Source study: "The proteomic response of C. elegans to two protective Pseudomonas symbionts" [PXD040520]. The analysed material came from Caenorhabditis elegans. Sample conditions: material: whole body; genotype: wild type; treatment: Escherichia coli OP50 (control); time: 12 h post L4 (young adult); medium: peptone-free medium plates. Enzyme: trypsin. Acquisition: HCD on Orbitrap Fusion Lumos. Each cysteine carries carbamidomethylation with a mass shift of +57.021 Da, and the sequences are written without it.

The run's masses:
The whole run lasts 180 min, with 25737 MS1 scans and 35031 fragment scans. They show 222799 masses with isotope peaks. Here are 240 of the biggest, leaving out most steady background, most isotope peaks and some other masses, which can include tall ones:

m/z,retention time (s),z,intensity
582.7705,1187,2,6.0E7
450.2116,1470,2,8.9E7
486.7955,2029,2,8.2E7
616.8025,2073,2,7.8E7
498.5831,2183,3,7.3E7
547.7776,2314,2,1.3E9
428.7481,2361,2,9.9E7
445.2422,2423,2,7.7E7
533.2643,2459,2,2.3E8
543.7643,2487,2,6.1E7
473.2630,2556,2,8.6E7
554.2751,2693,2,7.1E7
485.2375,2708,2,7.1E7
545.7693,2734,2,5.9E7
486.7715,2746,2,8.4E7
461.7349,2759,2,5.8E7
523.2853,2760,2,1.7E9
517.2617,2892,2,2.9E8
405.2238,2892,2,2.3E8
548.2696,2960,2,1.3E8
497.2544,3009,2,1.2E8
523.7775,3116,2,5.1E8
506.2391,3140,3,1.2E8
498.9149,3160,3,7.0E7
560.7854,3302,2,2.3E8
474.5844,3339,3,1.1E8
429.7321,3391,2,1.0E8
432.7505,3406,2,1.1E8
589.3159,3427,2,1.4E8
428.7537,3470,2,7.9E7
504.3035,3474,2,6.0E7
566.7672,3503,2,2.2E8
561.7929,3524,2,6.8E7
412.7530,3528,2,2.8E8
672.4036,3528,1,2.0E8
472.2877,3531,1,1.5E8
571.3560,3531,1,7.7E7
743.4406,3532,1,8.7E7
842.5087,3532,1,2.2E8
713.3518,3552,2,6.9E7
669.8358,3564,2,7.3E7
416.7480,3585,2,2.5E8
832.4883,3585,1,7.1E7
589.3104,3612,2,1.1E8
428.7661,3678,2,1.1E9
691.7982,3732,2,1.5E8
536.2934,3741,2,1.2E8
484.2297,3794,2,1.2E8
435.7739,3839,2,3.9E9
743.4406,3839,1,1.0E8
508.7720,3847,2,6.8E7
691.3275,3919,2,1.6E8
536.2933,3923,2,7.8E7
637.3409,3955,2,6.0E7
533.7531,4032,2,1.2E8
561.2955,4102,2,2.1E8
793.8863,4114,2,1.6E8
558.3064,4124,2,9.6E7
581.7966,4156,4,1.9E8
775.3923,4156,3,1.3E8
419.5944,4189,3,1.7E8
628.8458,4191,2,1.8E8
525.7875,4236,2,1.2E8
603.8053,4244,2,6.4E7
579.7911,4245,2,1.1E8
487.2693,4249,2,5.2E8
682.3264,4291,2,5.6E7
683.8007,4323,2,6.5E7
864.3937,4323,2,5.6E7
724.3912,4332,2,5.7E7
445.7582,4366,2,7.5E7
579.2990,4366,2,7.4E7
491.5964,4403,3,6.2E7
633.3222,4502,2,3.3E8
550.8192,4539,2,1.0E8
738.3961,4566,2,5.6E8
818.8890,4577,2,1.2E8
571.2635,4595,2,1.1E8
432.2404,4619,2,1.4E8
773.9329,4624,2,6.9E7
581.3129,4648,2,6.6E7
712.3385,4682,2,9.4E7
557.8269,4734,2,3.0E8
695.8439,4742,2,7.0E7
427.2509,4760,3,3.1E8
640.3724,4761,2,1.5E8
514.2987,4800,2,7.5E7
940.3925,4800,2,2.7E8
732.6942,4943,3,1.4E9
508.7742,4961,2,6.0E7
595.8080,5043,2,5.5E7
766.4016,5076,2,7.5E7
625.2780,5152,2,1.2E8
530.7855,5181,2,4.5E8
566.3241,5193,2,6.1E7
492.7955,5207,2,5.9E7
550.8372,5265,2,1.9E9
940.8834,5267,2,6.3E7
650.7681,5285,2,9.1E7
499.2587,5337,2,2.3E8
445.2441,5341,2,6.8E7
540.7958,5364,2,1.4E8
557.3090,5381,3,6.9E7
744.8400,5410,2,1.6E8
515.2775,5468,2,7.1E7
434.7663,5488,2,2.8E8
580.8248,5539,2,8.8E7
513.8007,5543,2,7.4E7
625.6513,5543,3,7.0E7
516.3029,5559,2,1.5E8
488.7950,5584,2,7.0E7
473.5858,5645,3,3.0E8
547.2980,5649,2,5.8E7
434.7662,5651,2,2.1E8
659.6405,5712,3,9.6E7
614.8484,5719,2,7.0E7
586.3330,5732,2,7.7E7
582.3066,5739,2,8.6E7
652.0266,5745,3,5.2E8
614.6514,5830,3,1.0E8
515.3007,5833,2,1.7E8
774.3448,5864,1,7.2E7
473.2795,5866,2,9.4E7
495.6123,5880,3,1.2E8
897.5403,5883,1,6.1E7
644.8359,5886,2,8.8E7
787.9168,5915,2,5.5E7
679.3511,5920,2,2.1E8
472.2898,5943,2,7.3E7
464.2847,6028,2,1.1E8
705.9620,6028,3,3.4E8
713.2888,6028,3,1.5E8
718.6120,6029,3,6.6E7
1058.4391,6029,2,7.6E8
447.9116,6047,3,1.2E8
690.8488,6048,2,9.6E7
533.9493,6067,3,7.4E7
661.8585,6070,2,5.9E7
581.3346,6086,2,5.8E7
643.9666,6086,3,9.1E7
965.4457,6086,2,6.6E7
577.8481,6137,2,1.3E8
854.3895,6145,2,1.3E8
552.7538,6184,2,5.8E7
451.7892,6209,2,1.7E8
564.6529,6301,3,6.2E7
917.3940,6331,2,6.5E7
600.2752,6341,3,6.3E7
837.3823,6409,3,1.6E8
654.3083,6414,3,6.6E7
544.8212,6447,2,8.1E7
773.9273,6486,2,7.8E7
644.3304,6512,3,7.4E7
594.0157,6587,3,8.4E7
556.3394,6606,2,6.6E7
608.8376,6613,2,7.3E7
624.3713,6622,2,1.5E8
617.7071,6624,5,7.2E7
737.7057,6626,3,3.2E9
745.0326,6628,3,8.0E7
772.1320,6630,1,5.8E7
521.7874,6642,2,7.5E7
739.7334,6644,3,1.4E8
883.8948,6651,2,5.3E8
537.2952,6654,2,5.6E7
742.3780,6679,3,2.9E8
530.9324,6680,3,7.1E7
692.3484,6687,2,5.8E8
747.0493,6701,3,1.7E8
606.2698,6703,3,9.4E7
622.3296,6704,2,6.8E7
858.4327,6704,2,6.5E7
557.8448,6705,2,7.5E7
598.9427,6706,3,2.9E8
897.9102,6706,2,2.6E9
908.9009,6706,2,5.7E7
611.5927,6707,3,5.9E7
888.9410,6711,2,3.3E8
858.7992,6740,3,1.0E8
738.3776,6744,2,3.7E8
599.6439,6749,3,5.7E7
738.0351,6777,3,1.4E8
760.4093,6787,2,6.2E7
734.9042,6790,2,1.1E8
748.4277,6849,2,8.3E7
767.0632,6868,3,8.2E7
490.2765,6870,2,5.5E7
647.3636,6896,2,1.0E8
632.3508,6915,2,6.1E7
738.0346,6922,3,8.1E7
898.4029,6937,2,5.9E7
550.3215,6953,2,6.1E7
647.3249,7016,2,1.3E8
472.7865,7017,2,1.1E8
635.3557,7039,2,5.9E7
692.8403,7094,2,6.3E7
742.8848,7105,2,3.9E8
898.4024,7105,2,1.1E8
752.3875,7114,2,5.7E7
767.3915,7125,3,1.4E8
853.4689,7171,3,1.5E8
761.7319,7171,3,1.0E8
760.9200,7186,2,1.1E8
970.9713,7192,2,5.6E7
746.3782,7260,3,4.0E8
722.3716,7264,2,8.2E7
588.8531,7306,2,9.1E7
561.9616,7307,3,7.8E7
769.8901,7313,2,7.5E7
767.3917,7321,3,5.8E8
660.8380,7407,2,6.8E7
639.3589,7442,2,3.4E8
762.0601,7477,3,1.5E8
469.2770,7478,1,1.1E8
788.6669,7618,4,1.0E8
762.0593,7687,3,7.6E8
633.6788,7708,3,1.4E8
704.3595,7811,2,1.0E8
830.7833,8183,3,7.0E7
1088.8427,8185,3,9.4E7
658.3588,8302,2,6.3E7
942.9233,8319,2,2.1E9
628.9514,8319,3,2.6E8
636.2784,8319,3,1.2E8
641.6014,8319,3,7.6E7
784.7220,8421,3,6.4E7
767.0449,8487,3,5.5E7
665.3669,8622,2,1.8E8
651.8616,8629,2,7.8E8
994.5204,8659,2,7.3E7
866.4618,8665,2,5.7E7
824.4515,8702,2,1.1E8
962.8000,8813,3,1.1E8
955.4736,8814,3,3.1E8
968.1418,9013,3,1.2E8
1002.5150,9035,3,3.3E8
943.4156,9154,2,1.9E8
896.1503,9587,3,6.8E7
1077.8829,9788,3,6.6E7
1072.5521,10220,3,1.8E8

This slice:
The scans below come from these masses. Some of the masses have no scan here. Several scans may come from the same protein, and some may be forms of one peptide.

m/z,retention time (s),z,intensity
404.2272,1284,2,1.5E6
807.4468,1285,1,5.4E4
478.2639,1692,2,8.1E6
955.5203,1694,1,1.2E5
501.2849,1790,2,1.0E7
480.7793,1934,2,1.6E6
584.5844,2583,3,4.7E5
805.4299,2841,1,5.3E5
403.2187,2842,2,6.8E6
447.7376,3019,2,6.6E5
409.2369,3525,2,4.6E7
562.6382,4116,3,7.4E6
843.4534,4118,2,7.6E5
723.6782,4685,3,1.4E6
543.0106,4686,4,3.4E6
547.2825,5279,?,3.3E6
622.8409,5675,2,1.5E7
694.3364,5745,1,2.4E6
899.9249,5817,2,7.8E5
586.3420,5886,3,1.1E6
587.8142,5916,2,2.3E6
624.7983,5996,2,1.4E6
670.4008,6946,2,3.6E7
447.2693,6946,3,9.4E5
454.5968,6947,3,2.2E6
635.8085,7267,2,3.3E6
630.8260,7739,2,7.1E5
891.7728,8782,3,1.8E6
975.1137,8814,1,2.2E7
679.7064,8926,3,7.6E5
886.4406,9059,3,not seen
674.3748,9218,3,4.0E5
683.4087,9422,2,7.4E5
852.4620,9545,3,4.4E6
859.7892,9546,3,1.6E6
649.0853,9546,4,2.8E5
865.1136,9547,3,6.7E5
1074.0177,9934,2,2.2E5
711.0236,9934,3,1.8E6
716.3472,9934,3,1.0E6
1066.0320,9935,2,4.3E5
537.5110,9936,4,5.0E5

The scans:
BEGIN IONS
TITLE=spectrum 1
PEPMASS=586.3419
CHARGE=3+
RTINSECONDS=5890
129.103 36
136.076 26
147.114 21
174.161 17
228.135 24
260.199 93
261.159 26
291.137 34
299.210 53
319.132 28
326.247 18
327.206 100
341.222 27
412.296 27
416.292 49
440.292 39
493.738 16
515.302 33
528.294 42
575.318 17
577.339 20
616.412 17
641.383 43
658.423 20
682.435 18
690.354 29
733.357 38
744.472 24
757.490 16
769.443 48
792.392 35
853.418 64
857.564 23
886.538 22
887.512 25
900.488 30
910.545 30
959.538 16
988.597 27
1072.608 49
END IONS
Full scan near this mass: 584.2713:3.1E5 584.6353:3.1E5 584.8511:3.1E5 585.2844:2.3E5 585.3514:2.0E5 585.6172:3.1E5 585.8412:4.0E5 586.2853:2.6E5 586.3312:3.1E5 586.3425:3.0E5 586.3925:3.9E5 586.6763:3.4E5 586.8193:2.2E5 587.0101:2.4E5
Putative IDs: {"RVQSGIQMLQEIVKK": "near certain"}
Assigned peaks: 129.103: y1-H2O; 147.114: y1; 528.294: b5; 616.412: y5; 641.383: b6; 744.472: y6; 769.443: b7; 857.564: y7; 900.488: b8; 988.597: y8

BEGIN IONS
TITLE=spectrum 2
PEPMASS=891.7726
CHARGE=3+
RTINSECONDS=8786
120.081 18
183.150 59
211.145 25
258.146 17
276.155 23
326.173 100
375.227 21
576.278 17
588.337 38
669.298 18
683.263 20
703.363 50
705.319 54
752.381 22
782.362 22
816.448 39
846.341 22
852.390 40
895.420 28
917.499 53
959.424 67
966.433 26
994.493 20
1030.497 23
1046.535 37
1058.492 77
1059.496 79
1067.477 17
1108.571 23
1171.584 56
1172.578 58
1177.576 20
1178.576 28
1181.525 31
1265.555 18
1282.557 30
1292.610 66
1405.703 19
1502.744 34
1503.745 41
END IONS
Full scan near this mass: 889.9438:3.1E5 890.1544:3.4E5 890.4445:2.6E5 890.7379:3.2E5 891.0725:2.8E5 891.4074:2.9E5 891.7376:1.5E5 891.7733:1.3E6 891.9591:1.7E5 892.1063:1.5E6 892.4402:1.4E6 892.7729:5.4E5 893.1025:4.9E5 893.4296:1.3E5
Putative IDs: {"YKEM(+15.99)DYIVLPIDMETIDNVVEK": "near certain"}
Assigned peaks: 183.150: LP-CO internal; 211.145: LP internal; 258.146: y2-H2O; 276.155: y2; 326.173: PID internal; 375.227: y3; 588.337: y5; 683.263: b5; 703.363: y6; 816.448: y7; 846.341: b6; 895.420: b7-CH4SO; 917.499: y8; 959.424: b7; 994.493: b8-CH4SO; 1030.497: a8; 1046.535: y9; 1058.492: b8; 1059.496: b8 13C; 1171.584: b9; 1172.578: b9 13C; 1177.576: y10; 1178.576: y10 13C; 1292.610: y11; 1405.703: y12; 1502.744: y13; 1503.745: y13 13C

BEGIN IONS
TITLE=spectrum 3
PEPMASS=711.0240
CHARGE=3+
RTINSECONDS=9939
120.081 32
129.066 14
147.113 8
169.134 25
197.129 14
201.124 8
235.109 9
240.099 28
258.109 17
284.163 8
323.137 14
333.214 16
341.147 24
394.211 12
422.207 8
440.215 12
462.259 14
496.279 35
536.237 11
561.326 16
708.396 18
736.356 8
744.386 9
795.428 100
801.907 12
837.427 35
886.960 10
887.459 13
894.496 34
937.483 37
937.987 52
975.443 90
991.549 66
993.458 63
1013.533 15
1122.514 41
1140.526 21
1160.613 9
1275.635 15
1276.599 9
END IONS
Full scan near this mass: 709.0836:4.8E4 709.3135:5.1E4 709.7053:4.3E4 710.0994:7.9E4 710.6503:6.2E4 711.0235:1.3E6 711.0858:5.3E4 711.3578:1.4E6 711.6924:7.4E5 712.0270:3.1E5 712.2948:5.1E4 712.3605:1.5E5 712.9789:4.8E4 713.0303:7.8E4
Putative IDs: {"EQTVADLVDFPVSFVESVK and a sodium ion in place of a proton (+21.982 Da), position not fixed by the fragments": "very likely"}
Assigned peaks: 120.081: imm F; 147.113: y1; 169.134: PV-CO internal; 197.129: PV internal; 201.124: TV internal; 235.109: SF internal; 240.099: b2-H2O; 258.109: b2; 284.163: PVS internal; 333.214: y3; 341.147: b3-H2O; 440.215: b4-H2O; 462.259: y4; 496.279: y9 2+; 561.326: y5; 708.396: y6; 744.386: y13 2+; 795.428: y7; 801.907: y14 2+; 837.427: y15 2+; 886.960: y16 2+; 887.459: y16 2+ 13C; 894.496: y8; 937.483: y17 2+; 937.987: y17 2+ 13C; 975.443: b9-H2O; 991.549: y9; 993.458: b9; 1122.514: b10-H2O; 1140.526: b10; 1275.635: y11

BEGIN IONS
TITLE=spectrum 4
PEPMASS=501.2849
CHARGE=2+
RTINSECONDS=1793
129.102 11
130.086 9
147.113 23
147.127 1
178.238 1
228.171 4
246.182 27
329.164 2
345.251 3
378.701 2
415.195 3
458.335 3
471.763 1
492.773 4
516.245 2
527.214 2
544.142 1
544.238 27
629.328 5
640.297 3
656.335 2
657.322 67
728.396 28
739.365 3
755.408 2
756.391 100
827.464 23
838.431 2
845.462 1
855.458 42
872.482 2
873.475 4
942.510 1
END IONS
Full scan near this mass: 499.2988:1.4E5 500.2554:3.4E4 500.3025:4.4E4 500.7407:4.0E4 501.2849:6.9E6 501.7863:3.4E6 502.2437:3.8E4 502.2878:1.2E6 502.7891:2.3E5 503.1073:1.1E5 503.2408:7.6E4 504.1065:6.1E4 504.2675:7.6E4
Putative IDs: {"REEEIVVK": "near certain"}
Assigned peaks: 129.102: y1-H2O; 130.086: y1-NH3; 147.113: y1; 228.171: y2-H2O; 246.182: y2; 329.164: b5 2+; 345.251: y3; 378.701: b6 2+; 415.195: b3; 458.335: y4; 492.773: parent-NH3 2+; 516.245: a4; 527.214: b4-NH3; 544.238: b4; 629.328: a5; 640.297: b5-NH3; 657.322: b5; 728.396: a6; 739.365: b6-NH3; 756.391: b6; 827.464: a7; 838.431: b7-NH3; 845.462: y7; 855.458: b7

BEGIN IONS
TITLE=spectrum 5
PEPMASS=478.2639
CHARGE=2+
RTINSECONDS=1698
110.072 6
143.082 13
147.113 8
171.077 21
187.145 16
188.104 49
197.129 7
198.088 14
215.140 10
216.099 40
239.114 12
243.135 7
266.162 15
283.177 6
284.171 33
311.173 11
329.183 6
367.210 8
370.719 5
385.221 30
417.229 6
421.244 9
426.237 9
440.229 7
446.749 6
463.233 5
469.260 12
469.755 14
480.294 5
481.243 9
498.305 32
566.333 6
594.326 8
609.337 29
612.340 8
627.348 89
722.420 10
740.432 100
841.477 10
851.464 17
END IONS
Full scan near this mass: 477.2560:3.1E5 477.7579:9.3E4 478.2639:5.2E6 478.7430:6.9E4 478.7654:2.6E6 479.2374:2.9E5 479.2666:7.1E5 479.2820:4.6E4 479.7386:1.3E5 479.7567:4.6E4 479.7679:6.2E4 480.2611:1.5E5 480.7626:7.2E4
Putative IDs: {"NTLEITHK": "near certain"}
Assigned peaks: 110.072: imm H; 147.113: y1; 187.145: TL-CO internal; 188.104: a2; 197.129: TL-H2O internal; 198.088: b2-H2O; 215.140: TL internal; 216.099: b2; 239.114: TH internal; 243.135: LE internal; 266.162: y2-H2O; 284.171: y2; 311.173: b3-H2O; 329.183: b3; 367.210: y3-H2O; 370.719: y6 2+; 385.221: y3; 421.244: y7 2+; 469.260: parent-H2O 2+; 469.755: parent-NH3 2+; 480.294: y4-H2O; 481.243: EITH internal; 498.305: y4; 609.337: y5-H2O; 627.348: y5; 722.420: y6-H2O; 740.432: y6; 841.477: y7

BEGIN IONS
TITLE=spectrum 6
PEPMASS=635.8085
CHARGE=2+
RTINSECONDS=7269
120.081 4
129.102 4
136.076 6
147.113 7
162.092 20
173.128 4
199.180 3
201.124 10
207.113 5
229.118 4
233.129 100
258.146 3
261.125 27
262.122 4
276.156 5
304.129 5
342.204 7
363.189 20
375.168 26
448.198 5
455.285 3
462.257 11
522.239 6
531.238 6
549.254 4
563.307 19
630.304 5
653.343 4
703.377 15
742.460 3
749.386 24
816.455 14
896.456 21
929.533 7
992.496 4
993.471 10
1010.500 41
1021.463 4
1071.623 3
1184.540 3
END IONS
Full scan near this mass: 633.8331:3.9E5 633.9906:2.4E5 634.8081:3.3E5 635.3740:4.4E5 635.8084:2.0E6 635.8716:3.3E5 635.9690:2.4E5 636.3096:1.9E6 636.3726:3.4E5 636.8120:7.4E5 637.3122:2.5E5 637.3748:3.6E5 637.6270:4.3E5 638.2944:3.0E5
Putative IDs: {"(+26.02)-AYNFWTVSEK": "likely"}
Assigned peaks: 120.081: imm F; 129.102: y1-H2O; 136.076: imm Y; 147.113: y1; 173.128: TV-CO internal; 201.124: TV internal; 233.129: a2; 258.146: y2-H2O; 261.125: b2; 262.122: NF internal; 276.156: y2; 363.189: y3; 375.168: b3; 448.198: NFW internal; 462.257: y4; 522.239: b4; 563.307: y5; 749.386: y6; 896.456: y7; 992.496: y8-H2O; 993.471: y8-NH3; 1010.500: y8

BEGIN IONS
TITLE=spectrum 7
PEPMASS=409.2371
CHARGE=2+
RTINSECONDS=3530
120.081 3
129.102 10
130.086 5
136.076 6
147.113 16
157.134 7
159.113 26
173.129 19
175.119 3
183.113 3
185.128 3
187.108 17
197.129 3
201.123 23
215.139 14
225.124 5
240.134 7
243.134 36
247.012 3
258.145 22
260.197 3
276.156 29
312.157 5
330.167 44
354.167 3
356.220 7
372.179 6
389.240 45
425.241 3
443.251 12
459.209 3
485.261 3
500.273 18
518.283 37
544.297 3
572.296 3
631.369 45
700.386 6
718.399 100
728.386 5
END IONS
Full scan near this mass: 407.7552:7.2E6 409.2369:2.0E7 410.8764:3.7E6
Putative IDs: {"VSIELEK": "near certain"}
Assigned peaks: 129.102: y1-H2O; 130.086: y1-NH3; 147.113: y1; 159.113: a2; 173.129: SI-CO internal; 183.113: SI-H2O internal; 187.108: b2; 201.123: SI internal; 215.139: IE-CO internal; 225.124: IE-H2O internal; 243.134: IE internal; 258.145: y2-H2O; 276.156: y2; 312.157: SIE-H2O internal; 330.167: SIE internal; 354.167: ELE-H2O internal; 356.220: IEL internal; 372.179: ELE internal; 389.240: y3; 443.251: SIEL internal; 485.261: IELE internal; 500.273: y4-H2O; 518.283: y4; 631.369: y5; 700.386: y6-H2O; 718.399: y6

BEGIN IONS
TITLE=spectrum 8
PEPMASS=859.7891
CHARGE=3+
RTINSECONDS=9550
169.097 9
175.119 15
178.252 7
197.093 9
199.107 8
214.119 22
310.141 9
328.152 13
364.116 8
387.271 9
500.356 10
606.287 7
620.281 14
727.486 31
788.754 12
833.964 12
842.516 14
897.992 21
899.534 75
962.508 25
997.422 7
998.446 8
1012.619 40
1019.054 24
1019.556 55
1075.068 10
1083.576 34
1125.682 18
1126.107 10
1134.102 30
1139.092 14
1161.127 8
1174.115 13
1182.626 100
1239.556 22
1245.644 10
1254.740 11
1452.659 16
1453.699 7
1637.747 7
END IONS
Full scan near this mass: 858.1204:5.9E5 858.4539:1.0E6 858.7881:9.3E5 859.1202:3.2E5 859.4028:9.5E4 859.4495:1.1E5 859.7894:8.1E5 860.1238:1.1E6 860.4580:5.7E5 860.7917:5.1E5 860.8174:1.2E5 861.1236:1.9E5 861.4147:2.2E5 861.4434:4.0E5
Putative IDs: {"VNPTELEQYNIEILGDNLIVIR plus a sodium ion in place of a proton (+21.982 Da), site not determined": "very likely"}
Assigned peaks: 175.119: y1; 197.093: b2-NH3; 199.107: PT internal; 214.119: b2; 310.141: PTE-H2O internal; 328.152: PTE internal; 387.271: y3; 500.356: y4; 727.486: y6; 788.754: y20 3+; 833.964: y14 2+; 842.516: y7; 897.992: y15 2+; 899.534: y8; 962.508: y16 2+; 1012.619: y9; 1019.054: y17 2+; 1019.556: y17 2+ 13C; 1075.068: y18-NH3 2+; 1083.576: y18 2+; 1134.102: y19 2+; 1174.115: y20-NH3 2+; 1182.626: y20 2+; 1452.659: b12

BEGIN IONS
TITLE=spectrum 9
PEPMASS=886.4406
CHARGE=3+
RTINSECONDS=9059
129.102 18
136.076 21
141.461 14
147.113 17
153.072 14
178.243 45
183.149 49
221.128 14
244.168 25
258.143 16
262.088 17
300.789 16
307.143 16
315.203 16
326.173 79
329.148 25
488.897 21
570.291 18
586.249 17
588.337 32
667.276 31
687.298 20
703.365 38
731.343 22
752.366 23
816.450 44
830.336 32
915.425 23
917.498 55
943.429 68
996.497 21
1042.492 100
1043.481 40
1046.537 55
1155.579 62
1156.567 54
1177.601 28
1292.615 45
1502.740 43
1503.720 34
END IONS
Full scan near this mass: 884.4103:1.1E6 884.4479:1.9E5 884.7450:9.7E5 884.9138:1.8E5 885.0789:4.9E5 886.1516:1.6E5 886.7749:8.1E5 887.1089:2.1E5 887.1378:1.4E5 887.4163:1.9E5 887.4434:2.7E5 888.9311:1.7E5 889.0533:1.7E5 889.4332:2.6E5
Compared with scan 2, this peptide measures about 16.00 Da lighter. The peaks in common include scan 2's y5, y6, y7, y8, y9, y11 and y13. Shifted by that mass: scan 2's b5 to 667.276, b6 to 830.336, b7 to 943.429, b8 to 1042.492, b9 to 1155.579.
Putative IDs: {"YKEMDYIVLPIDMETIDNVVEK": "near certain"}
Assigned peaks: 129.102: y1-H2O; 136.076: imm Y; 147.113: y1; 258.143: y2-H2O; 326.173: PID internal; 329.148: DNV internal; 588.337: y5; 667.276: b5; 703.365: y6; 816.450: y7; 830.336: b6; 915.425: a7; 917.498: y8; 943.429: b7; 1042.492: b8; 1046.537: y9; 1155.579: b9; 1292.615: y11; 1502.740: y13

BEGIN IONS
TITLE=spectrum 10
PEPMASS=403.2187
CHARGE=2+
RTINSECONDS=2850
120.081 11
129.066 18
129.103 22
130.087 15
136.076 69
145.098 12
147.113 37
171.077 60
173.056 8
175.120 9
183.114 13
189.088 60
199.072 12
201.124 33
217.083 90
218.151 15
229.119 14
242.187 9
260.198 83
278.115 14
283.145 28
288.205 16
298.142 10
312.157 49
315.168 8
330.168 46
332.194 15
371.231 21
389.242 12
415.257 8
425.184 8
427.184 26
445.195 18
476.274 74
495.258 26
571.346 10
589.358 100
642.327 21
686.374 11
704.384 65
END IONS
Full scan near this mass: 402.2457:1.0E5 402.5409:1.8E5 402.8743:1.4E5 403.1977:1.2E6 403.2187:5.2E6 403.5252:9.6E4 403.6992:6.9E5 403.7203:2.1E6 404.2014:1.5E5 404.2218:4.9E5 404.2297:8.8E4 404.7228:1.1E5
Putative IDs: {"TDLSEIK": "near certain"}
Assigned peaks: 129.103: y1-H2O; 130.087: y1-NH3; 147.113: y1; 183.114: LS-H2O internal; 189.088: a2; 199.072: b2-H2O; 201.124: LS internal; 217.083: b2; 229.119: DL internal; 242.187: y2-H2O; 260.198: y2; 312.157: b3-H2O; 330.168: b3; 371.231: y3-H2O; 389.242: y3; 445.195: DLSE internal; 476.274: y4; 571.346: y5-H2O; 589.358: y5; 686.374: y6-H2O; 704.384: y6

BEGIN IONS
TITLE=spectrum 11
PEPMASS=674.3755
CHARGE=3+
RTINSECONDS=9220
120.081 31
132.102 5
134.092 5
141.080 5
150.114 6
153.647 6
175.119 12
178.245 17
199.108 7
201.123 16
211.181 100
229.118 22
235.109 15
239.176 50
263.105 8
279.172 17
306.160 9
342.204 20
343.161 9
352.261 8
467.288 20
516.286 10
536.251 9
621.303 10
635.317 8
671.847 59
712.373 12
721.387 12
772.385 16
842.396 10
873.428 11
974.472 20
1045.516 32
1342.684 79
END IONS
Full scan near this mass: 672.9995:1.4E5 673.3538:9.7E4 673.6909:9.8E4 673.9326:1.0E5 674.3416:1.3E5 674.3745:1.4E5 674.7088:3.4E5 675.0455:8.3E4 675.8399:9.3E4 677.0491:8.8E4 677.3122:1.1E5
Putative IDs: {"(+26.02)-LVLDIVPTVATTHVTEMR": "very likely"}
Assigned peaks: 175.119: y1; 199.108: PT internal; 201.123: TV internal; 211.181: a2; 229.118: LD internal; 239.176: b2; 306.160: y2; 342.204: LDI internal; 352.261: b3; 467.288: b4; 536.251: y4; 635.317: y5; 671.847: y12 2+; 712.373: y13-H2O 2+; 721.387: y13 2+; 772.385: y6; 873.428: y7; 974.472: y8; 1045.516: y9; 1342.684: y12

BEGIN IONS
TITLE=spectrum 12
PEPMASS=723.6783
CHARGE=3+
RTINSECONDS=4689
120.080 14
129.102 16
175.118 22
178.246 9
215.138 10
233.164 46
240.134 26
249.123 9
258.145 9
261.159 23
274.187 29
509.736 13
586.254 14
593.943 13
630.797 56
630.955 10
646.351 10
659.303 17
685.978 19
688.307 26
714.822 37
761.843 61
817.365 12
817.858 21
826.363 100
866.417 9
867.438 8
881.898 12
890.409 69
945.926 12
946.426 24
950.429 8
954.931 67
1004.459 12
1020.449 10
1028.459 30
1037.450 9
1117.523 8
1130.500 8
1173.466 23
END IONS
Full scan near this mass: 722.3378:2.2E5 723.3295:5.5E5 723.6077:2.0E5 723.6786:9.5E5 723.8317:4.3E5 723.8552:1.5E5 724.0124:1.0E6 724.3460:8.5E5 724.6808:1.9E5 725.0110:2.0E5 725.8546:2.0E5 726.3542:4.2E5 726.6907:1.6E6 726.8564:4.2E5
Putative IDs: {"IFEKEFDLENNESENRR": "near certain"}
Assigned peaks: 120.080: imm F; 175.118: y1; 233.164: a2; 240.134: EK-H2O internal; 258.145: EK internal; 261.159: b2; 509.736: y8 2+; 593.943: y14 3+; 630.797: y10 2+; 685.978: y16 3+; 688.307: y11 2+; 761.843: y12 2+; 817.365: y13-H2O 2+; 817.858: y13-NH3 2+; 826.363: y13 2+; 881.898: y14-NH3 2+; 890.409: y14 2+; 945.926: y15-H2O 2+; 946.426: y15-NH3 2+; 954.931: y15 2+; 1028.459: y16 2+

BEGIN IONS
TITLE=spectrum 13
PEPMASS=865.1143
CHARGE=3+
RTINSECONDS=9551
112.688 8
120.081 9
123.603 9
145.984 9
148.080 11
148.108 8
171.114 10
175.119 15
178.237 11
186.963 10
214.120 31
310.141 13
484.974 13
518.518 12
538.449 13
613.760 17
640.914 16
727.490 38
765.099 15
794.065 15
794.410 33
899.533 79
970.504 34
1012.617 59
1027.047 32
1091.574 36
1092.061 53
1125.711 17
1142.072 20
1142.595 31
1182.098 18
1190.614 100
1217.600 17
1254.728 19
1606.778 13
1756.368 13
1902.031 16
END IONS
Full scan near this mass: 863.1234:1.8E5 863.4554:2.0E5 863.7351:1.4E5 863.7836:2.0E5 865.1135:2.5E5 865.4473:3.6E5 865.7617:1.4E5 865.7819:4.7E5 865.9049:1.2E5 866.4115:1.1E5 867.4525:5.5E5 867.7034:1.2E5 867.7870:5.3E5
Relative to scan 8, the neutral mass is about 15.98 Da heavier. Recurring here: that scan's b2, y1, y6, y8 and y9. Shifted by that mass, divided by the ion's charge: that scan's y16 2+ to 970.504, y17 2+ to 1027.047, y18 2+ to 1091.574, y19 2+ to 1142.072, y20 2+ to 1190.614.
Putative IDs: {"VNPTELEQYNIEILGDNLIVIR, carrying a potassium ion in place of a proton (+37.956 Da) at an undetermined site": "very likely"}
Assigned peaks: 171.114: LG internal; 175.119: y1; 214.120: b2; 727.490: y6; 899.533: y8; 970.504: y16 2+; 1012.617: y9; 1027.047: y17 2+; 1091.574: y18 2+; 1125.711: y10; 1142.072: y19 2+; 1182.098: y20-NH3 2+; 1190.614: y20 2+; 1254.728: y11

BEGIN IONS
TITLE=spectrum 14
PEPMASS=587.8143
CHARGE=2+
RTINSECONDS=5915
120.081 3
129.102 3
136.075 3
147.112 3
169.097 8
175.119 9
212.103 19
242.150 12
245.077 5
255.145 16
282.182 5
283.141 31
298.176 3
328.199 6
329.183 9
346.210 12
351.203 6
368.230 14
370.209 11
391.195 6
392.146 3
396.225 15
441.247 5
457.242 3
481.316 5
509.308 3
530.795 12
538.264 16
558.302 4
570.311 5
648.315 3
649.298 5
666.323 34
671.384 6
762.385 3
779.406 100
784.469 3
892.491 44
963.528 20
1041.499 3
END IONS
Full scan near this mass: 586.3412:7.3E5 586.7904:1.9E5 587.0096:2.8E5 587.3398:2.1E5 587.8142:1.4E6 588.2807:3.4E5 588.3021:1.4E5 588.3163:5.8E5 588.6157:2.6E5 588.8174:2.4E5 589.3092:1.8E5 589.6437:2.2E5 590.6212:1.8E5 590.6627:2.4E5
Putative IDs: {"GGPAILQFSER": "near certain"}
Assigned peaks: 120.081: imm F; 169.097: PA internal; 175.119: y1; 212.103: b3; 242.150: LQ internal; 255.145: a4; 282.182: PAI internal; 283.141: b4; 368.230: a5; 391.195: y3; 396.225: b5; 481.316: a6; 509.308: b6; 530.795: y9 2+; 538.264: y4; 648.315: y5-H2O; 649.298: y5-NH3; 666.323: y5; 762.385: y6-NH3; 779.406: y6; 892.491: y7; 963.528: y8

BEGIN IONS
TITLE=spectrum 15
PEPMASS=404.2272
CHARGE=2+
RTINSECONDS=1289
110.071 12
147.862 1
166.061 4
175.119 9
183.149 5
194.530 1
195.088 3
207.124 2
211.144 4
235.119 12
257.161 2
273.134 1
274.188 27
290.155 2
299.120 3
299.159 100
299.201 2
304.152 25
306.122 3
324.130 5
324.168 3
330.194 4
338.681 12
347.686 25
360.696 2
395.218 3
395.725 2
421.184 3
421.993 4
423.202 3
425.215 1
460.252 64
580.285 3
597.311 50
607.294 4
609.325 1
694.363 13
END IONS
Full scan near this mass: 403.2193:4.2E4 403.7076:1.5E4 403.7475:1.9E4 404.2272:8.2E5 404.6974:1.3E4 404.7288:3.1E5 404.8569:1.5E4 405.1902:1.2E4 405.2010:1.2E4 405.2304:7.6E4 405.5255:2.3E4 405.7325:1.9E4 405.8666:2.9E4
Putative IDs: {"LPHGEVR": "near certain"}
Assigned peaks: 110.071: imm H; 175.119: y1; 183.149: a2; 195.088: HG internal; 207.124: PH-CO internal; 211.144: b2; 235.119: PH internal; 257.161: y2-NH3; 274.188: y2; 290.155: y5-H2O 2+; 299.159: y5 2+; 306.122: HGE-H2O internal; 324.130: HGE internal; 330.194: b3-H2O; 338.681: y6-H2O 2+; 347.686: y6 2+; 395.218: parent-H2O 2+; 421.184: PHGE internal; 423.202: HGEV internal; 460.252: y4; 580.285: y5-NH3; 597.311: y5; 694.363: y6

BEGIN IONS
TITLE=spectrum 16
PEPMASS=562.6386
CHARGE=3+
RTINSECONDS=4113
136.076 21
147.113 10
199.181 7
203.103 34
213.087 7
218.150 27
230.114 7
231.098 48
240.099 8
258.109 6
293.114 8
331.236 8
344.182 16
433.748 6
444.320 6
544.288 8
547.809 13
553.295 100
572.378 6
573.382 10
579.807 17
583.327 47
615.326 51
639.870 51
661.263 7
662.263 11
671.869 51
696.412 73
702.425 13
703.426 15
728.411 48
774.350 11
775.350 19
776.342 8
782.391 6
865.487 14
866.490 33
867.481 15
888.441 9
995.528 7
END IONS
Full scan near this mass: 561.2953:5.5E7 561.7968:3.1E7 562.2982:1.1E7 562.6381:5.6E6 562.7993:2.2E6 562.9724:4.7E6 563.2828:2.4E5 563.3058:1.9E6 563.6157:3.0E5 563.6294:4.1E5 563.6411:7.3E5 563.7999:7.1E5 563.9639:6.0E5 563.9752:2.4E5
Putative IDs: {"TELLAARPQM(+15.99)PSSLR": "very likely"}
Assigned peaks: 203.103: a2; 213.087: b2-H2O; 231.098: b2; 344.182: b3; 544.288: y9 2+; 547.809: y10-CH4SO 2+; 579.807: y10 2+; 583.327: y11-CH4SO 2+; 615.326: y11 2+; 639.870: y12-CH4SO 2+; 671.869: y12 2+; 696.412: y13-CH4SO 2+; 728.411: y13 2+

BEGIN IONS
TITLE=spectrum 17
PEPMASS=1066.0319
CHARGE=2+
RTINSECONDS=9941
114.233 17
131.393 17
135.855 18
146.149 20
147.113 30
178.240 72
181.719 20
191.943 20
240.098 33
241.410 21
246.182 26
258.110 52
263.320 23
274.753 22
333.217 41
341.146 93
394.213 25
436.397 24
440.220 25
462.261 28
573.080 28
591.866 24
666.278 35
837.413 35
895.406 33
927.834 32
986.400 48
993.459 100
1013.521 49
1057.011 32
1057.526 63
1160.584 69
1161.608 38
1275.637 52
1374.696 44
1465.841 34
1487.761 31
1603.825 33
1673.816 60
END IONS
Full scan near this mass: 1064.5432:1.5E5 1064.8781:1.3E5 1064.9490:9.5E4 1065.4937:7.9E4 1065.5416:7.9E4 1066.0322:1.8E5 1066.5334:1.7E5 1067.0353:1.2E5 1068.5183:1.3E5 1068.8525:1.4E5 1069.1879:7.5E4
Same neutral mass as scan 3, in a different charge state and at about the same time. A modification may sit on another residue here, which would move the fragments between the two sites. Recurring here: scan 3's b2, y1, y3, y11 and y15 2+.
Putative IDs: {"EQTVADLVDFPVSFVESVK plus a sodium ion in place of a proton (+21.982 Da), site not determined": "very likely"}
Assigned peaks: 147.113: y1; 240.098: b2-H2O; 246.182: y2; 258.110: b2; 333.217: y3; 341.146: b3-H2O; 440.220: b4-H2O; 837.413: y15 2+; 1013.521: y9; 1057.011: parent-H2O 2+; 1057.526: parent-NH3 2+; 1160.584: y10; 1275.637: y11; 1374.696: y12; 1487.761: y13; 1673.816: y15

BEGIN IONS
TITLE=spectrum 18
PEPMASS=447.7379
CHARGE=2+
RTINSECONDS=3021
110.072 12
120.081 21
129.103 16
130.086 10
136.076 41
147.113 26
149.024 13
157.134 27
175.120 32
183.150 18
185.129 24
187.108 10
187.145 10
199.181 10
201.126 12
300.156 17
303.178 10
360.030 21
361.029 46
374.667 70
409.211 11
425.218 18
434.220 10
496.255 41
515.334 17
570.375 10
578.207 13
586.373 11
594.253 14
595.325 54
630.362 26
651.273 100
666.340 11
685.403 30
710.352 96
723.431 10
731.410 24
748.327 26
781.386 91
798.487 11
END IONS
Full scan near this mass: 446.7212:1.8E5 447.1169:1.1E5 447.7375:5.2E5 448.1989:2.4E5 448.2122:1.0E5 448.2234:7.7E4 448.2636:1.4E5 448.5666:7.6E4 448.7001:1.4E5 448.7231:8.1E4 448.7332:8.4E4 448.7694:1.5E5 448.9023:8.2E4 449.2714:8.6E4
Putative IDs: {"IADVASYR": "near certain"}
Assigned peaks: 136.076: imm Y; 157.134: a2; 175.120: y1; 185.129: b2; 300.156: b3; 425.218: y3; 496.255: y4; 595.325: y5; 710.352: y6; 781.386: y7

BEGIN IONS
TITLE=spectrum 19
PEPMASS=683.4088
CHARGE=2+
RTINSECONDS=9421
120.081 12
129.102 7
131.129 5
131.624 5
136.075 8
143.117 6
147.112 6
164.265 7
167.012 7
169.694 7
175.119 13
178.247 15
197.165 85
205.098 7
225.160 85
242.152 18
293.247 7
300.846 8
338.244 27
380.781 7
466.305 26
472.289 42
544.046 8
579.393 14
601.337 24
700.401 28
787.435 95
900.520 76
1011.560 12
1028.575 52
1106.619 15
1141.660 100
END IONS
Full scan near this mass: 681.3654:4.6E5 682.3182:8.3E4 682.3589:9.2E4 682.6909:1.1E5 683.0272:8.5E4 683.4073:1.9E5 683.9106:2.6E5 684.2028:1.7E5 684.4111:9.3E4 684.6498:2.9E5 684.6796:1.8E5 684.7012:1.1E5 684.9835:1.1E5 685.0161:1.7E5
Putative IDs: {"(+26.02)-VVLQLSVEPLSR": "very likely"}
Assigned peaks: 175.119: y1; 197.165: a2; 225.160: b2; 242.152: LQ internal; 338.244: b3; 466.305: b4; 472.289: y4; 579.393: b5; 601.337: y5; 700.401: y6; 787.435: y7; 900.520: y8; 1011.560: y9-NH3; 1028.575: y9; 1141.660: y10

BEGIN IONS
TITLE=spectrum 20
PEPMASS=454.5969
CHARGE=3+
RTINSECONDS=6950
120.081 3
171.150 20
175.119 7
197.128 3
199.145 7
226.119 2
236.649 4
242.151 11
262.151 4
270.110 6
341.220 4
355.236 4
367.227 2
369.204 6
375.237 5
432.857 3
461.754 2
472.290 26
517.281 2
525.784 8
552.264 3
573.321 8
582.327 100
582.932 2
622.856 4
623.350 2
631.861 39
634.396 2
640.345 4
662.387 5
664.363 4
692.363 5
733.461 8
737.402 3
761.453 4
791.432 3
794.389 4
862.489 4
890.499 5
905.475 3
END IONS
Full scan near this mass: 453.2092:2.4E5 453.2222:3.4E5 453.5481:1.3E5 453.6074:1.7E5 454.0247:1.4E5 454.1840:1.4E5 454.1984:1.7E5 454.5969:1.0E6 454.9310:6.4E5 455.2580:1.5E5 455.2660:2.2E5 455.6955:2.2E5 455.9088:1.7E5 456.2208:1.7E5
Putative IDs: unknown

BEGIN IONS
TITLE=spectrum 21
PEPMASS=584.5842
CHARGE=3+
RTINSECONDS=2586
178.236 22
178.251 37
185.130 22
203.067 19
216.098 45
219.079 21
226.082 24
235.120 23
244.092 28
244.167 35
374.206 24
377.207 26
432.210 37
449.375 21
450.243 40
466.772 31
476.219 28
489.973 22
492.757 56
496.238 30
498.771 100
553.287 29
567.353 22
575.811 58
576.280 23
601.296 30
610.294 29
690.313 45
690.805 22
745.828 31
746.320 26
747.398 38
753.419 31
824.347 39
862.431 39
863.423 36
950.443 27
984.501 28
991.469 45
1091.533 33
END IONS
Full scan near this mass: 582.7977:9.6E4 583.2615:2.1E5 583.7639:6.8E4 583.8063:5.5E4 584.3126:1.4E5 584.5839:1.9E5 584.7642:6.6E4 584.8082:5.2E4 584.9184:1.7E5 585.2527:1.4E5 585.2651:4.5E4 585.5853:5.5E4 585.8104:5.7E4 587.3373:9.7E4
Putative IDs: {"NEECEVEN(+0.98)DRISEK": "very likely"}
Assigned peaks: 216.098: a2; 226.082: b2-H2O; 244.092: b2; 374.206: y6 2+; 496.238: y8 2+; 601.296: y10-H2O 2+; 610.294: y10 2+; 690.313: y11 2+; 745.828: y12-H2O 2+; 746.320: y12-NH3 2+; 747.398: y6; 862.431: y7; 991.469: y8

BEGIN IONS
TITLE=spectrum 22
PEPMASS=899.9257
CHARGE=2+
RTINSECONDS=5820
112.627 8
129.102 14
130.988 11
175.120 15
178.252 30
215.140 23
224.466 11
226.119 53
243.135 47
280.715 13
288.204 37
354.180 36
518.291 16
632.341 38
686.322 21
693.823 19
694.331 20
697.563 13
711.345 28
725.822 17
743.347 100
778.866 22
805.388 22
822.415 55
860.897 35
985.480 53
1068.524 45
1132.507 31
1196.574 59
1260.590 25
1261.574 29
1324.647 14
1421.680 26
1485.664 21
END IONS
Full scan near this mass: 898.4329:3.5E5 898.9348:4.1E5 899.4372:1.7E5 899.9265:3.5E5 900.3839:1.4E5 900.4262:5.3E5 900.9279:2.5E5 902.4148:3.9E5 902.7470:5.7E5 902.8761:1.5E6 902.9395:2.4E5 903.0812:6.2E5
Putative IDs: {"LEAPQQM(+15.99)YW(+3.99)NTELR": "very likely"}
Assigned peaks: 175.120: y1; 215.140: a2; 226.119: PQ internal; 243.135: b2; 288.204: y2; 354.180: PQQ internal; 518.291: y4; 632.341: y5; 711.345: y11-CH4SO 2+; 743.347: y11 2+; 778.866: y12 2+; 805.388: y6-NH3; 822.415: y6; 985.480: y7; 1068.524: y8-CH4SO; 1132.507: y8; 1196.574: y9-CH4SO; 1260.590: y9; 1421.680: y11-CH4SO

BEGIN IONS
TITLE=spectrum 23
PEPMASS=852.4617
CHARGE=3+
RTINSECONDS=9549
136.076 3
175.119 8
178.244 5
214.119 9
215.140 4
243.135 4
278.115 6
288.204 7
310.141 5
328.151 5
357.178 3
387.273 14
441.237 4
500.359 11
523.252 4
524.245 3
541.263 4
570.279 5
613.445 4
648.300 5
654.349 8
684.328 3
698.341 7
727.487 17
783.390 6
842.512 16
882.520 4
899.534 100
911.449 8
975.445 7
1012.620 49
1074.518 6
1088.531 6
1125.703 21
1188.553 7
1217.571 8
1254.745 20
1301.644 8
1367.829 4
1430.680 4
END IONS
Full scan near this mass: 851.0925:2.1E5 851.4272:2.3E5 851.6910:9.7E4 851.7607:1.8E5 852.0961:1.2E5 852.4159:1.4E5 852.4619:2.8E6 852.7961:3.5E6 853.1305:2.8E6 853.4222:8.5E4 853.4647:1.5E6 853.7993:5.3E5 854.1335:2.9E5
Relative to scan 8, this peptide measures about 21.98 Da lighter. The peaks in common include scan 8's b2, y1, y3, y4, y6, y7, y8 and y9. Shifted by that mass: scan 8's b12 to 1430.680.
Putative IDs: {"VNPTELEQYNIEILGDNLIVIR": "near certain"}
Assigned peaks: 136.076: imm Y; 175.119: y1; 214.119: b2; 215.140: EL-CO internal; 243.135: EL internal; 278.115: YN internal; 288.204: y2; 310.141: PTE-H2O internal; 328.151: PTE internal; 357.178: NIE internal; 387.273: y3; 441.237: PTEL internal; 500.359: y4; 523.252: b5-H2O; 541.263: b5; 570.279: PTELE internal; 613.445: y5; 654.349: b6; 698.341: PTELEQ internal; 727.487: y6; 783.390: b7; 842.512: y7; 899.534: y8; 911.449: b8; 1012.620: y9; 1074.518: b9; 1125.703: y10; 1188.553: b10; 1254.745: y11; 1301.644: b11; 1367.829: y12; 1430.680: b12

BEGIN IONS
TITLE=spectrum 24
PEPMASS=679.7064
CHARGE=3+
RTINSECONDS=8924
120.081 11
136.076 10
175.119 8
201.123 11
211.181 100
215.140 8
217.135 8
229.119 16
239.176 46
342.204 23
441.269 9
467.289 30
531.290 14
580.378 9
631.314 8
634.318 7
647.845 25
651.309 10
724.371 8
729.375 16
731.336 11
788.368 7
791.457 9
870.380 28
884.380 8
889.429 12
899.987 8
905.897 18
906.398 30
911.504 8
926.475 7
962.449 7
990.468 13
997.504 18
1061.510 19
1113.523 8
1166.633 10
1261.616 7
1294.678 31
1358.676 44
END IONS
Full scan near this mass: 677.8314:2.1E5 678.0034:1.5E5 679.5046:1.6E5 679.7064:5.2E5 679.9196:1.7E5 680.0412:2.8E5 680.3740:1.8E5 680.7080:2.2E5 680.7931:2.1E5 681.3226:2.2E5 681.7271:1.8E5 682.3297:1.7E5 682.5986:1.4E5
Against scan 11, the neutral mass is about 15.99 Da heavier. Shared peaks include scan 11's b2, b4 and y1. Moved by the same mass: scan 11's y5 to 651.309, y6 to 788.368, y7 to 889.429, y8 to 990.468, y9 to 1061.510.
Putative IDs: {"(+26.02)-LVLDIVPTVATTHVTEM(+15.99)R": "very likely"}
Assigned peaks: 175.119: y1; 201.123: TV internal; 211.181: a2; 229.119: LD internal; 239.176: b2; 342.204: LDI internal; 441.269: VLDI internal; 467.289: b4; 580.378: b5; 631.314: y11 2+; 651.309: y5; 724.371: y6-CH4SO; 729.375: y13 2+; 788.368: y6; 889.429: y7; 899.987: y16 2+; 926.475: y8-CH4SO; 990.468: y8; 997.504: y9-CH4SO; 1061.510: y9; 1261.616: y11; 1294.678: y12-CH4SO; 1358.676: y12

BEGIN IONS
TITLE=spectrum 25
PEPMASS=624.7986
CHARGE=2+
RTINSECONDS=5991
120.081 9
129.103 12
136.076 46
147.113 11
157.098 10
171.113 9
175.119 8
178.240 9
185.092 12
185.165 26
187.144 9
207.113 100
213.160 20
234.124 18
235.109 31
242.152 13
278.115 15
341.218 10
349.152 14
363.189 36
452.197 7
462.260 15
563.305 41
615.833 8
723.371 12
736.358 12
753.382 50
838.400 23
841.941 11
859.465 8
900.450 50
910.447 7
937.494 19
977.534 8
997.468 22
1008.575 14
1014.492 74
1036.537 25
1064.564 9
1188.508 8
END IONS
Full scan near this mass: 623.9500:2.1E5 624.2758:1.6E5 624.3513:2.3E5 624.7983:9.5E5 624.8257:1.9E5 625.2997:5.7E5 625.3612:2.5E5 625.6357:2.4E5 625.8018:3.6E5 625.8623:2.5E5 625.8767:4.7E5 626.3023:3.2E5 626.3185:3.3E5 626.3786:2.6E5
Putative IDs: {"AYNFW(+3.99)TVSEK": "very likely"}
Assigned peaks: 120.081: imm F; 129.103: y1-H2O; 136.076: imm Y; 147.113: y1; 207.113: a2; 235.109: b2; 278.115: YN internal; 349.152: b3; 363.189: y3; 452.197: NFW(+3.99) internal; 462.260: y4; 563.305: y5; 736.358: y6-NH3; 753.382: y6; 900.450: y7; 997.468: y8-NH3; 1014.492: y8

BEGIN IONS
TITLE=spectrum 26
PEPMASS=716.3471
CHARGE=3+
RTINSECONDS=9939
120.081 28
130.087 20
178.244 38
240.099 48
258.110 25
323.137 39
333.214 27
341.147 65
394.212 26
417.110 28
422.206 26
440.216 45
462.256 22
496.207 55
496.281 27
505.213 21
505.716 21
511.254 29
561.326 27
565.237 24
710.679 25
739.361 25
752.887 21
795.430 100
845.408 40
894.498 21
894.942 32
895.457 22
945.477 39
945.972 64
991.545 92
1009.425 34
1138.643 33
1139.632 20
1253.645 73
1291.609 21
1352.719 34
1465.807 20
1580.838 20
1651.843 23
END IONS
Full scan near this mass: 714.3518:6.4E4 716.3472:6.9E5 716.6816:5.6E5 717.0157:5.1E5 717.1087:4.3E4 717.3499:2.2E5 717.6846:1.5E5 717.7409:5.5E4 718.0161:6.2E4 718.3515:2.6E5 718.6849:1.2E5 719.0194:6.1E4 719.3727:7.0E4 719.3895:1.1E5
Against scan 3, the neutral mass is about 15.97 Da heavier. Recurring here: that scan's b2, y3, y4, y5, y7, y8, y9 and y9 2+. Moved by the same mass, divided by the ion's charge: that scan's b9 to 1009.425, y15 2+ to 845.408, y16 2+ to 894.942, y17 2+ to 945.477.
Putative IDs: {"EQTVADLVDFPVSFVESVK with a potassium ion in place of a proton (+37.956 Da); the site is not settled": "very likely"}
Assigned peaks: 120.081: imm F; 130.087: y1-NH3; 240.099: b2-H2O; 258.110: b2; 333.214: y3; 341.147: b3-H2O; 440.216: b4-H2O; 462.256: y4; 496.281: y9 2+; 511.254: b5-H2O; 561.326: y5; 710.679: parent-NH3 3+; 795.430: y7; 845.408: y15 2+; 894.498: y8; 894.942: y16 2+; 945.477: y17 2+; 945.972: y17 2+ 13C; 991.545: y9; 1009.425: b9; 1253.645: y11; 1352.719: y12; 1465.807: y13

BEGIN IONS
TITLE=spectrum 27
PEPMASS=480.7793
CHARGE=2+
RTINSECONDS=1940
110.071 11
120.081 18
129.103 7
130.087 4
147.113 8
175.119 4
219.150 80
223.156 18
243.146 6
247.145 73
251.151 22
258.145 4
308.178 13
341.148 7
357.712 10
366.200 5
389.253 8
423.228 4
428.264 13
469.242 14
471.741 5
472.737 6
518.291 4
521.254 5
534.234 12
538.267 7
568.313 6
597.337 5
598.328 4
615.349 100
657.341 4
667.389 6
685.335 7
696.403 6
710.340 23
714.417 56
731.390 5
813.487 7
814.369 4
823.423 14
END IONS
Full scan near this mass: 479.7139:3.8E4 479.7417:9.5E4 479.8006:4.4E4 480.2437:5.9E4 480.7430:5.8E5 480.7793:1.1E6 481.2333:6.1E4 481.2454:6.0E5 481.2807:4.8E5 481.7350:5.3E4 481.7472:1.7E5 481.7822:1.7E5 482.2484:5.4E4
Putative IDs: {"FVVPENKK": "near certain"}
Assigned peaks: 120.081: imm F; 129.103: y1-H2O; 130.087: y1-NH3; 147.113: y1; 219.150: a2; 243.146: NK internal; 247.145: b2; 308.178: y5 2+; 341.148: PEN internal; 357.712: y6 2+; 389.253: y3; 469.242: PENK internal; 518.291: y4; 597.337: y5-H2O; 615.349: y5; 696.403: y6-H2O; 714.417: y6; 813.487: y7
Looks chimeric with: HLTGEFEK [z=2] - 251.151: b2; 423.228: y3; 538.267: b5; 685.335: b6; 710.340: y6; 823.423: y7

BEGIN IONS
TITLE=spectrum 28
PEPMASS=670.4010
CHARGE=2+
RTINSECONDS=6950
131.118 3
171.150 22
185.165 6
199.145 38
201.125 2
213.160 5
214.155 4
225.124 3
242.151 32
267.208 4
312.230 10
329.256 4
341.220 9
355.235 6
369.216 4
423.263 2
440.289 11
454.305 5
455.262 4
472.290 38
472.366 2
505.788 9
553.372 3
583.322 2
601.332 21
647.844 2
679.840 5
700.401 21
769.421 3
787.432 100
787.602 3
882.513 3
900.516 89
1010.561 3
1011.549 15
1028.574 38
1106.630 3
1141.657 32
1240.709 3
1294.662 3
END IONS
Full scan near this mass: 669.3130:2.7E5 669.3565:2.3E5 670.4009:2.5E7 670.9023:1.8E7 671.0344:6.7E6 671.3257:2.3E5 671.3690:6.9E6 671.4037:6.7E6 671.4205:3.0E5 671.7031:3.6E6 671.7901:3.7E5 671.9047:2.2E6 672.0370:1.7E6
Relative to scan 19, this peptide measures about 26.02 Da lighter. Recurring here: that scan's y4, y5, y6, y7, y8, y9 and y10. Shifted by that mass: scan 19's b2 to 199.145, b3 to 312.230, b4 to 440.289, b5 to 553.372.
Putative IDs: {"VVLQLSVEPLSR": "near certain"}
Assigned peaks: 171.150: a2; 185.165: VL-CO internal; 199.145: b2; 201.125: LS internal; 213.160: VL internal; 214.155: LQ-CO internal; 242.151: LQ internal; 312.230: b3; 341.220: VLQ internal; 355.235: LQL internal; 423.263: b4-NH3; 440.289: b4; 454.305: VLQL internal; 455.262: y4-NH3; 472.290: y4; 505.788: y9-H2O 2+; 553.372: b5; 583.322: y5-H2O; 601.332: y5; 700.401: y6; 769.421: y7-H2O; 787.432: y7; 882.513: y8-H2O; 900.516: y8; 1010.561: y9-H2O; 1011.549: y9-NH3; 1028.574: y9; 1141.657: y10

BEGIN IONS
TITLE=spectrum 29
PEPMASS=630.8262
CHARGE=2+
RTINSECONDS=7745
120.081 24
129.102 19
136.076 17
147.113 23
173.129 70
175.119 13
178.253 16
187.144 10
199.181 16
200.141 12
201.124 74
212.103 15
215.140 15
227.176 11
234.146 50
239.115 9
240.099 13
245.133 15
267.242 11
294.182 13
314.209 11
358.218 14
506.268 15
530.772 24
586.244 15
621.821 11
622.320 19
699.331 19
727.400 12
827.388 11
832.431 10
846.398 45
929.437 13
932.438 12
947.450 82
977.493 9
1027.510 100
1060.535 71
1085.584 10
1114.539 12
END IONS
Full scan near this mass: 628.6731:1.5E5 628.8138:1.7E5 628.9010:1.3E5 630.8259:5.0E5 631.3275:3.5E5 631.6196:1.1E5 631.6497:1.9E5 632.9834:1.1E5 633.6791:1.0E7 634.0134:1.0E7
Putative IDs: {"SLLTFLTNDSK + a sodium ion in place of a proton (+21.982 Da) (site open)": "very likely"}
Assigned peaks: 120.081: imm F; 129.102: y1-H2O; 147.113: y1; 173.129: a2; 187.144: LT-CO internal; 199.181: LL-CO internal; 201.124: b2; 215.140: LT internal; 227.176: LL internal; 234.146: y2; 314.209: b3; 530.772: y9 2+; 586.244: y5; 621.821: parent-H2O 2+; 622.320: parent-NH3 2+; 699.331: y6; 846.398: y7; 929.437: y8-H2O; 947.450: y8; 1027.510: b9; 1060.535: y9; 1114.539: b10

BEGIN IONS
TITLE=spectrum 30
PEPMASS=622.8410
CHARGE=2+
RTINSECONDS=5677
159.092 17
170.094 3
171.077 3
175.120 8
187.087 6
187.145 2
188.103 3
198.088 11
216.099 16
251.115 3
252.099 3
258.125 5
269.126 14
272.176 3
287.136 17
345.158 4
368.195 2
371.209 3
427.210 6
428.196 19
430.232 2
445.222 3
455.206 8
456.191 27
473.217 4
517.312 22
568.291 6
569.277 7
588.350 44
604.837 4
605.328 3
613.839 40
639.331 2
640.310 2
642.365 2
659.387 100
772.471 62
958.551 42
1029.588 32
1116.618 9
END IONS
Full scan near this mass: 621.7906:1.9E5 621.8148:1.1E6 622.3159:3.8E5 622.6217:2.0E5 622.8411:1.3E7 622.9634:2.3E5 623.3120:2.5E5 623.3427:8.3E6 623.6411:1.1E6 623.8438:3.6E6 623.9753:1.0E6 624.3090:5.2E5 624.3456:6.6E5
Putative IDs: {"QSAWLAAGSVVR": "near certain"}
Assigned peaks: 159.092: imm W; 175.120: y1; 188.103: a2; 198.088: b2-H2O; 216.099: b2; 258.125: AW internal; 269.126: b3-H2O; 287.136: b3; 345.158: SAW internal; 371.209: AWL internal; 445.222: a4; 455.206: b4-H2O; 456.191: b4-NH3; 473.217: b4; 517.312: y5; 568.291: b5-H2O; 569.277: b5-NH3; 588.350: y6; 613.839: parent-H2O 2+; 639.331: b6-H2O; 640.310: b6-NH3; 642.365: y7-NH3; 659.387: y7; 772.471: y8; 958.551: y9; 1029.588: y10; 1116.618: y11

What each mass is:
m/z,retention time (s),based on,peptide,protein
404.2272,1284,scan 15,LPHGEVR,vit-3 (or a close relative)
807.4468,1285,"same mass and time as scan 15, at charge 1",LPHGEVR,vit-3 (or a close relative)
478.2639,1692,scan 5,NTLEITHK,vit-3 (or a close relative)
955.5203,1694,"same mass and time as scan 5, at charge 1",NTLEITHK,vit-3 (or a close relative)
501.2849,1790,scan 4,REEEIVVK,vit-3 (or a close relative)
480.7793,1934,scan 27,FVVPENKK,vit-3 (or a close relative)
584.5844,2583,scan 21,NEECEVEN(+0.98)DRISEK,vit-3 (or a close relative)
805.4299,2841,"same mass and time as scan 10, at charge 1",TDLSEIK,vit-3 (or a close relative)
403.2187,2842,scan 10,TDLSEIK,vit-3 (or a close relative)
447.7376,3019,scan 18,IADVASYR,Aminopeptidase (Q9XVV9)
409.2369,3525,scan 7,VSIELEK,vit-3 (or a close relative)
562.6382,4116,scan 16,TELLAARPQM(+15.99)PSSLR,vit-3 (or a close relative)
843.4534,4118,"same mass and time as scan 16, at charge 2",TELLAARPQM(+15.99)PSSLR,vit-3 (or a close relative)
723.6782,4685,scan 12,IFEKEFDLENNESENRR,vit-3 (or a close relative)
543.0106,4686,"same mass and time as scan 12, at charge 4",IFEKEFDLENNESENRR,vit-3 (or a close relative)
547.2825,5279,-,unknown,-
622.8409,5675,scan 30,QSAWLAAGSVVR,vit-3 (or a close relative)
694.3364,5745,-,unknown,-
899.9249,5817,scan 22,LEAPQQM(+15.99)YW(+3.99)NTELR,vit-3 (or a close relative)
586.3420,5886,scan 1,RVQSGIQMLQEIVKK,vit-3 (or a close relative)
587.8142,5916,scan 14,GGPAILQFSER,asna-1
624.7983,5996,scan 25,AYNFW(+3.99)TVSEK,vit-3 (or a close relative)
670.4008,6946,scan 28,VVLQLSVEPLSR,vit-3 (or a close relative)
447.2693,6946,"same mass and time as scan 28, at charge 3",VVLQLSVEPLSR,vit-3 (or a close relative)
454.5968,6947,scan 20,unknown,-
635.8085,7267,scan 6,(+26.02)-AYNFWTVSEK (uncertain),"vit-3 (or a close relative), if the peptide is right"
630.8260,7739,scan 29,"SLLTFLTNDSK plus a sodium ion in place of a proton (+21.982 Da), site not determined",vit-3 (or a close relative)
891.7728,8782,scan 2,YKEM(+15.99)DYIVLPIDMETIDNVVEK,vit-3 (or a close relative)
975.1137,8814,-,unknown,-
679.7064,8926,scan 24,(+26.02)-LVLDIVPTVATTHVTEM(+15.99)R,vit-3 (or a close relative)
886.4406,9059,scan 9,YKEMDYIVLPIDMETIDNVVEK,vit-3 (or a close relative)
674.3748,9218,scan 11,(+26.02)-LVLDIVPTVATTHVTEMR,vit-3 (or a close relative)
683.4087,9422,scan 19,(+26.02)-VVLQLSVEPLSR,vit-3 (or a close relative)
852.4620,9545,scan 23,VNPTELEQYNIEILGDNLIVIR,vit-3 (or a close relative)
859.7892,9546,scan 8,"VNPTELEQYNIEILGDNLIVIR and a sodium ion in place of a proton (+21.982 Da), position not fixed by the fragments",vit-3 (or a close relative)
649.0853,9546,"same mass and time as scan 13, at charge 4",VNPTELEQYNIEILGDNLIVIR + a potassium ion in place of a proton (+37.956 Da) (site open),vit-3 (or a close relative)
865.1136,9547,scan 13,VNPTELEQYNIEILGDNLIVIR + a potassium ion in place of a proton (+37.956 Da) (site open),vit-3 (or a close relative)
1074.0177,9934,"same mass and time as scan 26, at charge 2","EQTVADLVDFPVSFVESVK, carrying a potassium ion in place of a proton (+37.956 Da) at an undetermined site",vit-3 (or a close relative)
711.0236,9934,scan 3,EQTVADLVDFPVSFVESVK with a sodium ion in place of a proton (+21.982 Da) (unlocalised),vit-3 (or a close relative)
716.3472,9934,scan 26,"EQTVADLVDFPVSFVESVK plus a potassium ion in place of a proton (+37.956 Da), site not determined",vit-3 (or a close relative)
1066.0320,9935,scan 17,EQTVADLVDFPVSFVESVK with a sodium ion in place of a proton (+21.982 Da) (unlocalised),vit-3 (or a close relative)
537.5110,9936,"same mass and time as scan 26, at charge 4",EQTVADLVDFPVSFVESVK with a potassium ion in place of a proton (+37.956 Da) (unlocalised),vit-3 (or a close relative)

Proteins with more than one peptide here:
- Scans 1, 2, 3, 4, 5, 7, 8, 9, 10, 11, 12, 13, 15, 16, 17, 19, 21, 22, 23, 24, 25, 26, 27, 28, 29 and 30: 19 peptides of Vitellogenin-3 (vit-3, Q9N4J2). These scans cover residues 456-467, 736-750, 773-794, 805-815, 855-861, 866-883, 916-931, 1032-1038, 1042-1058, 1082-1095, 1127-1141, 1233-1242, 1251-1262, 1365-1372, 1387-1415, 1471-1484 and 1577-1595 of its 1603 residues. Each could also come from a close relative. Scan 6 may belong here too.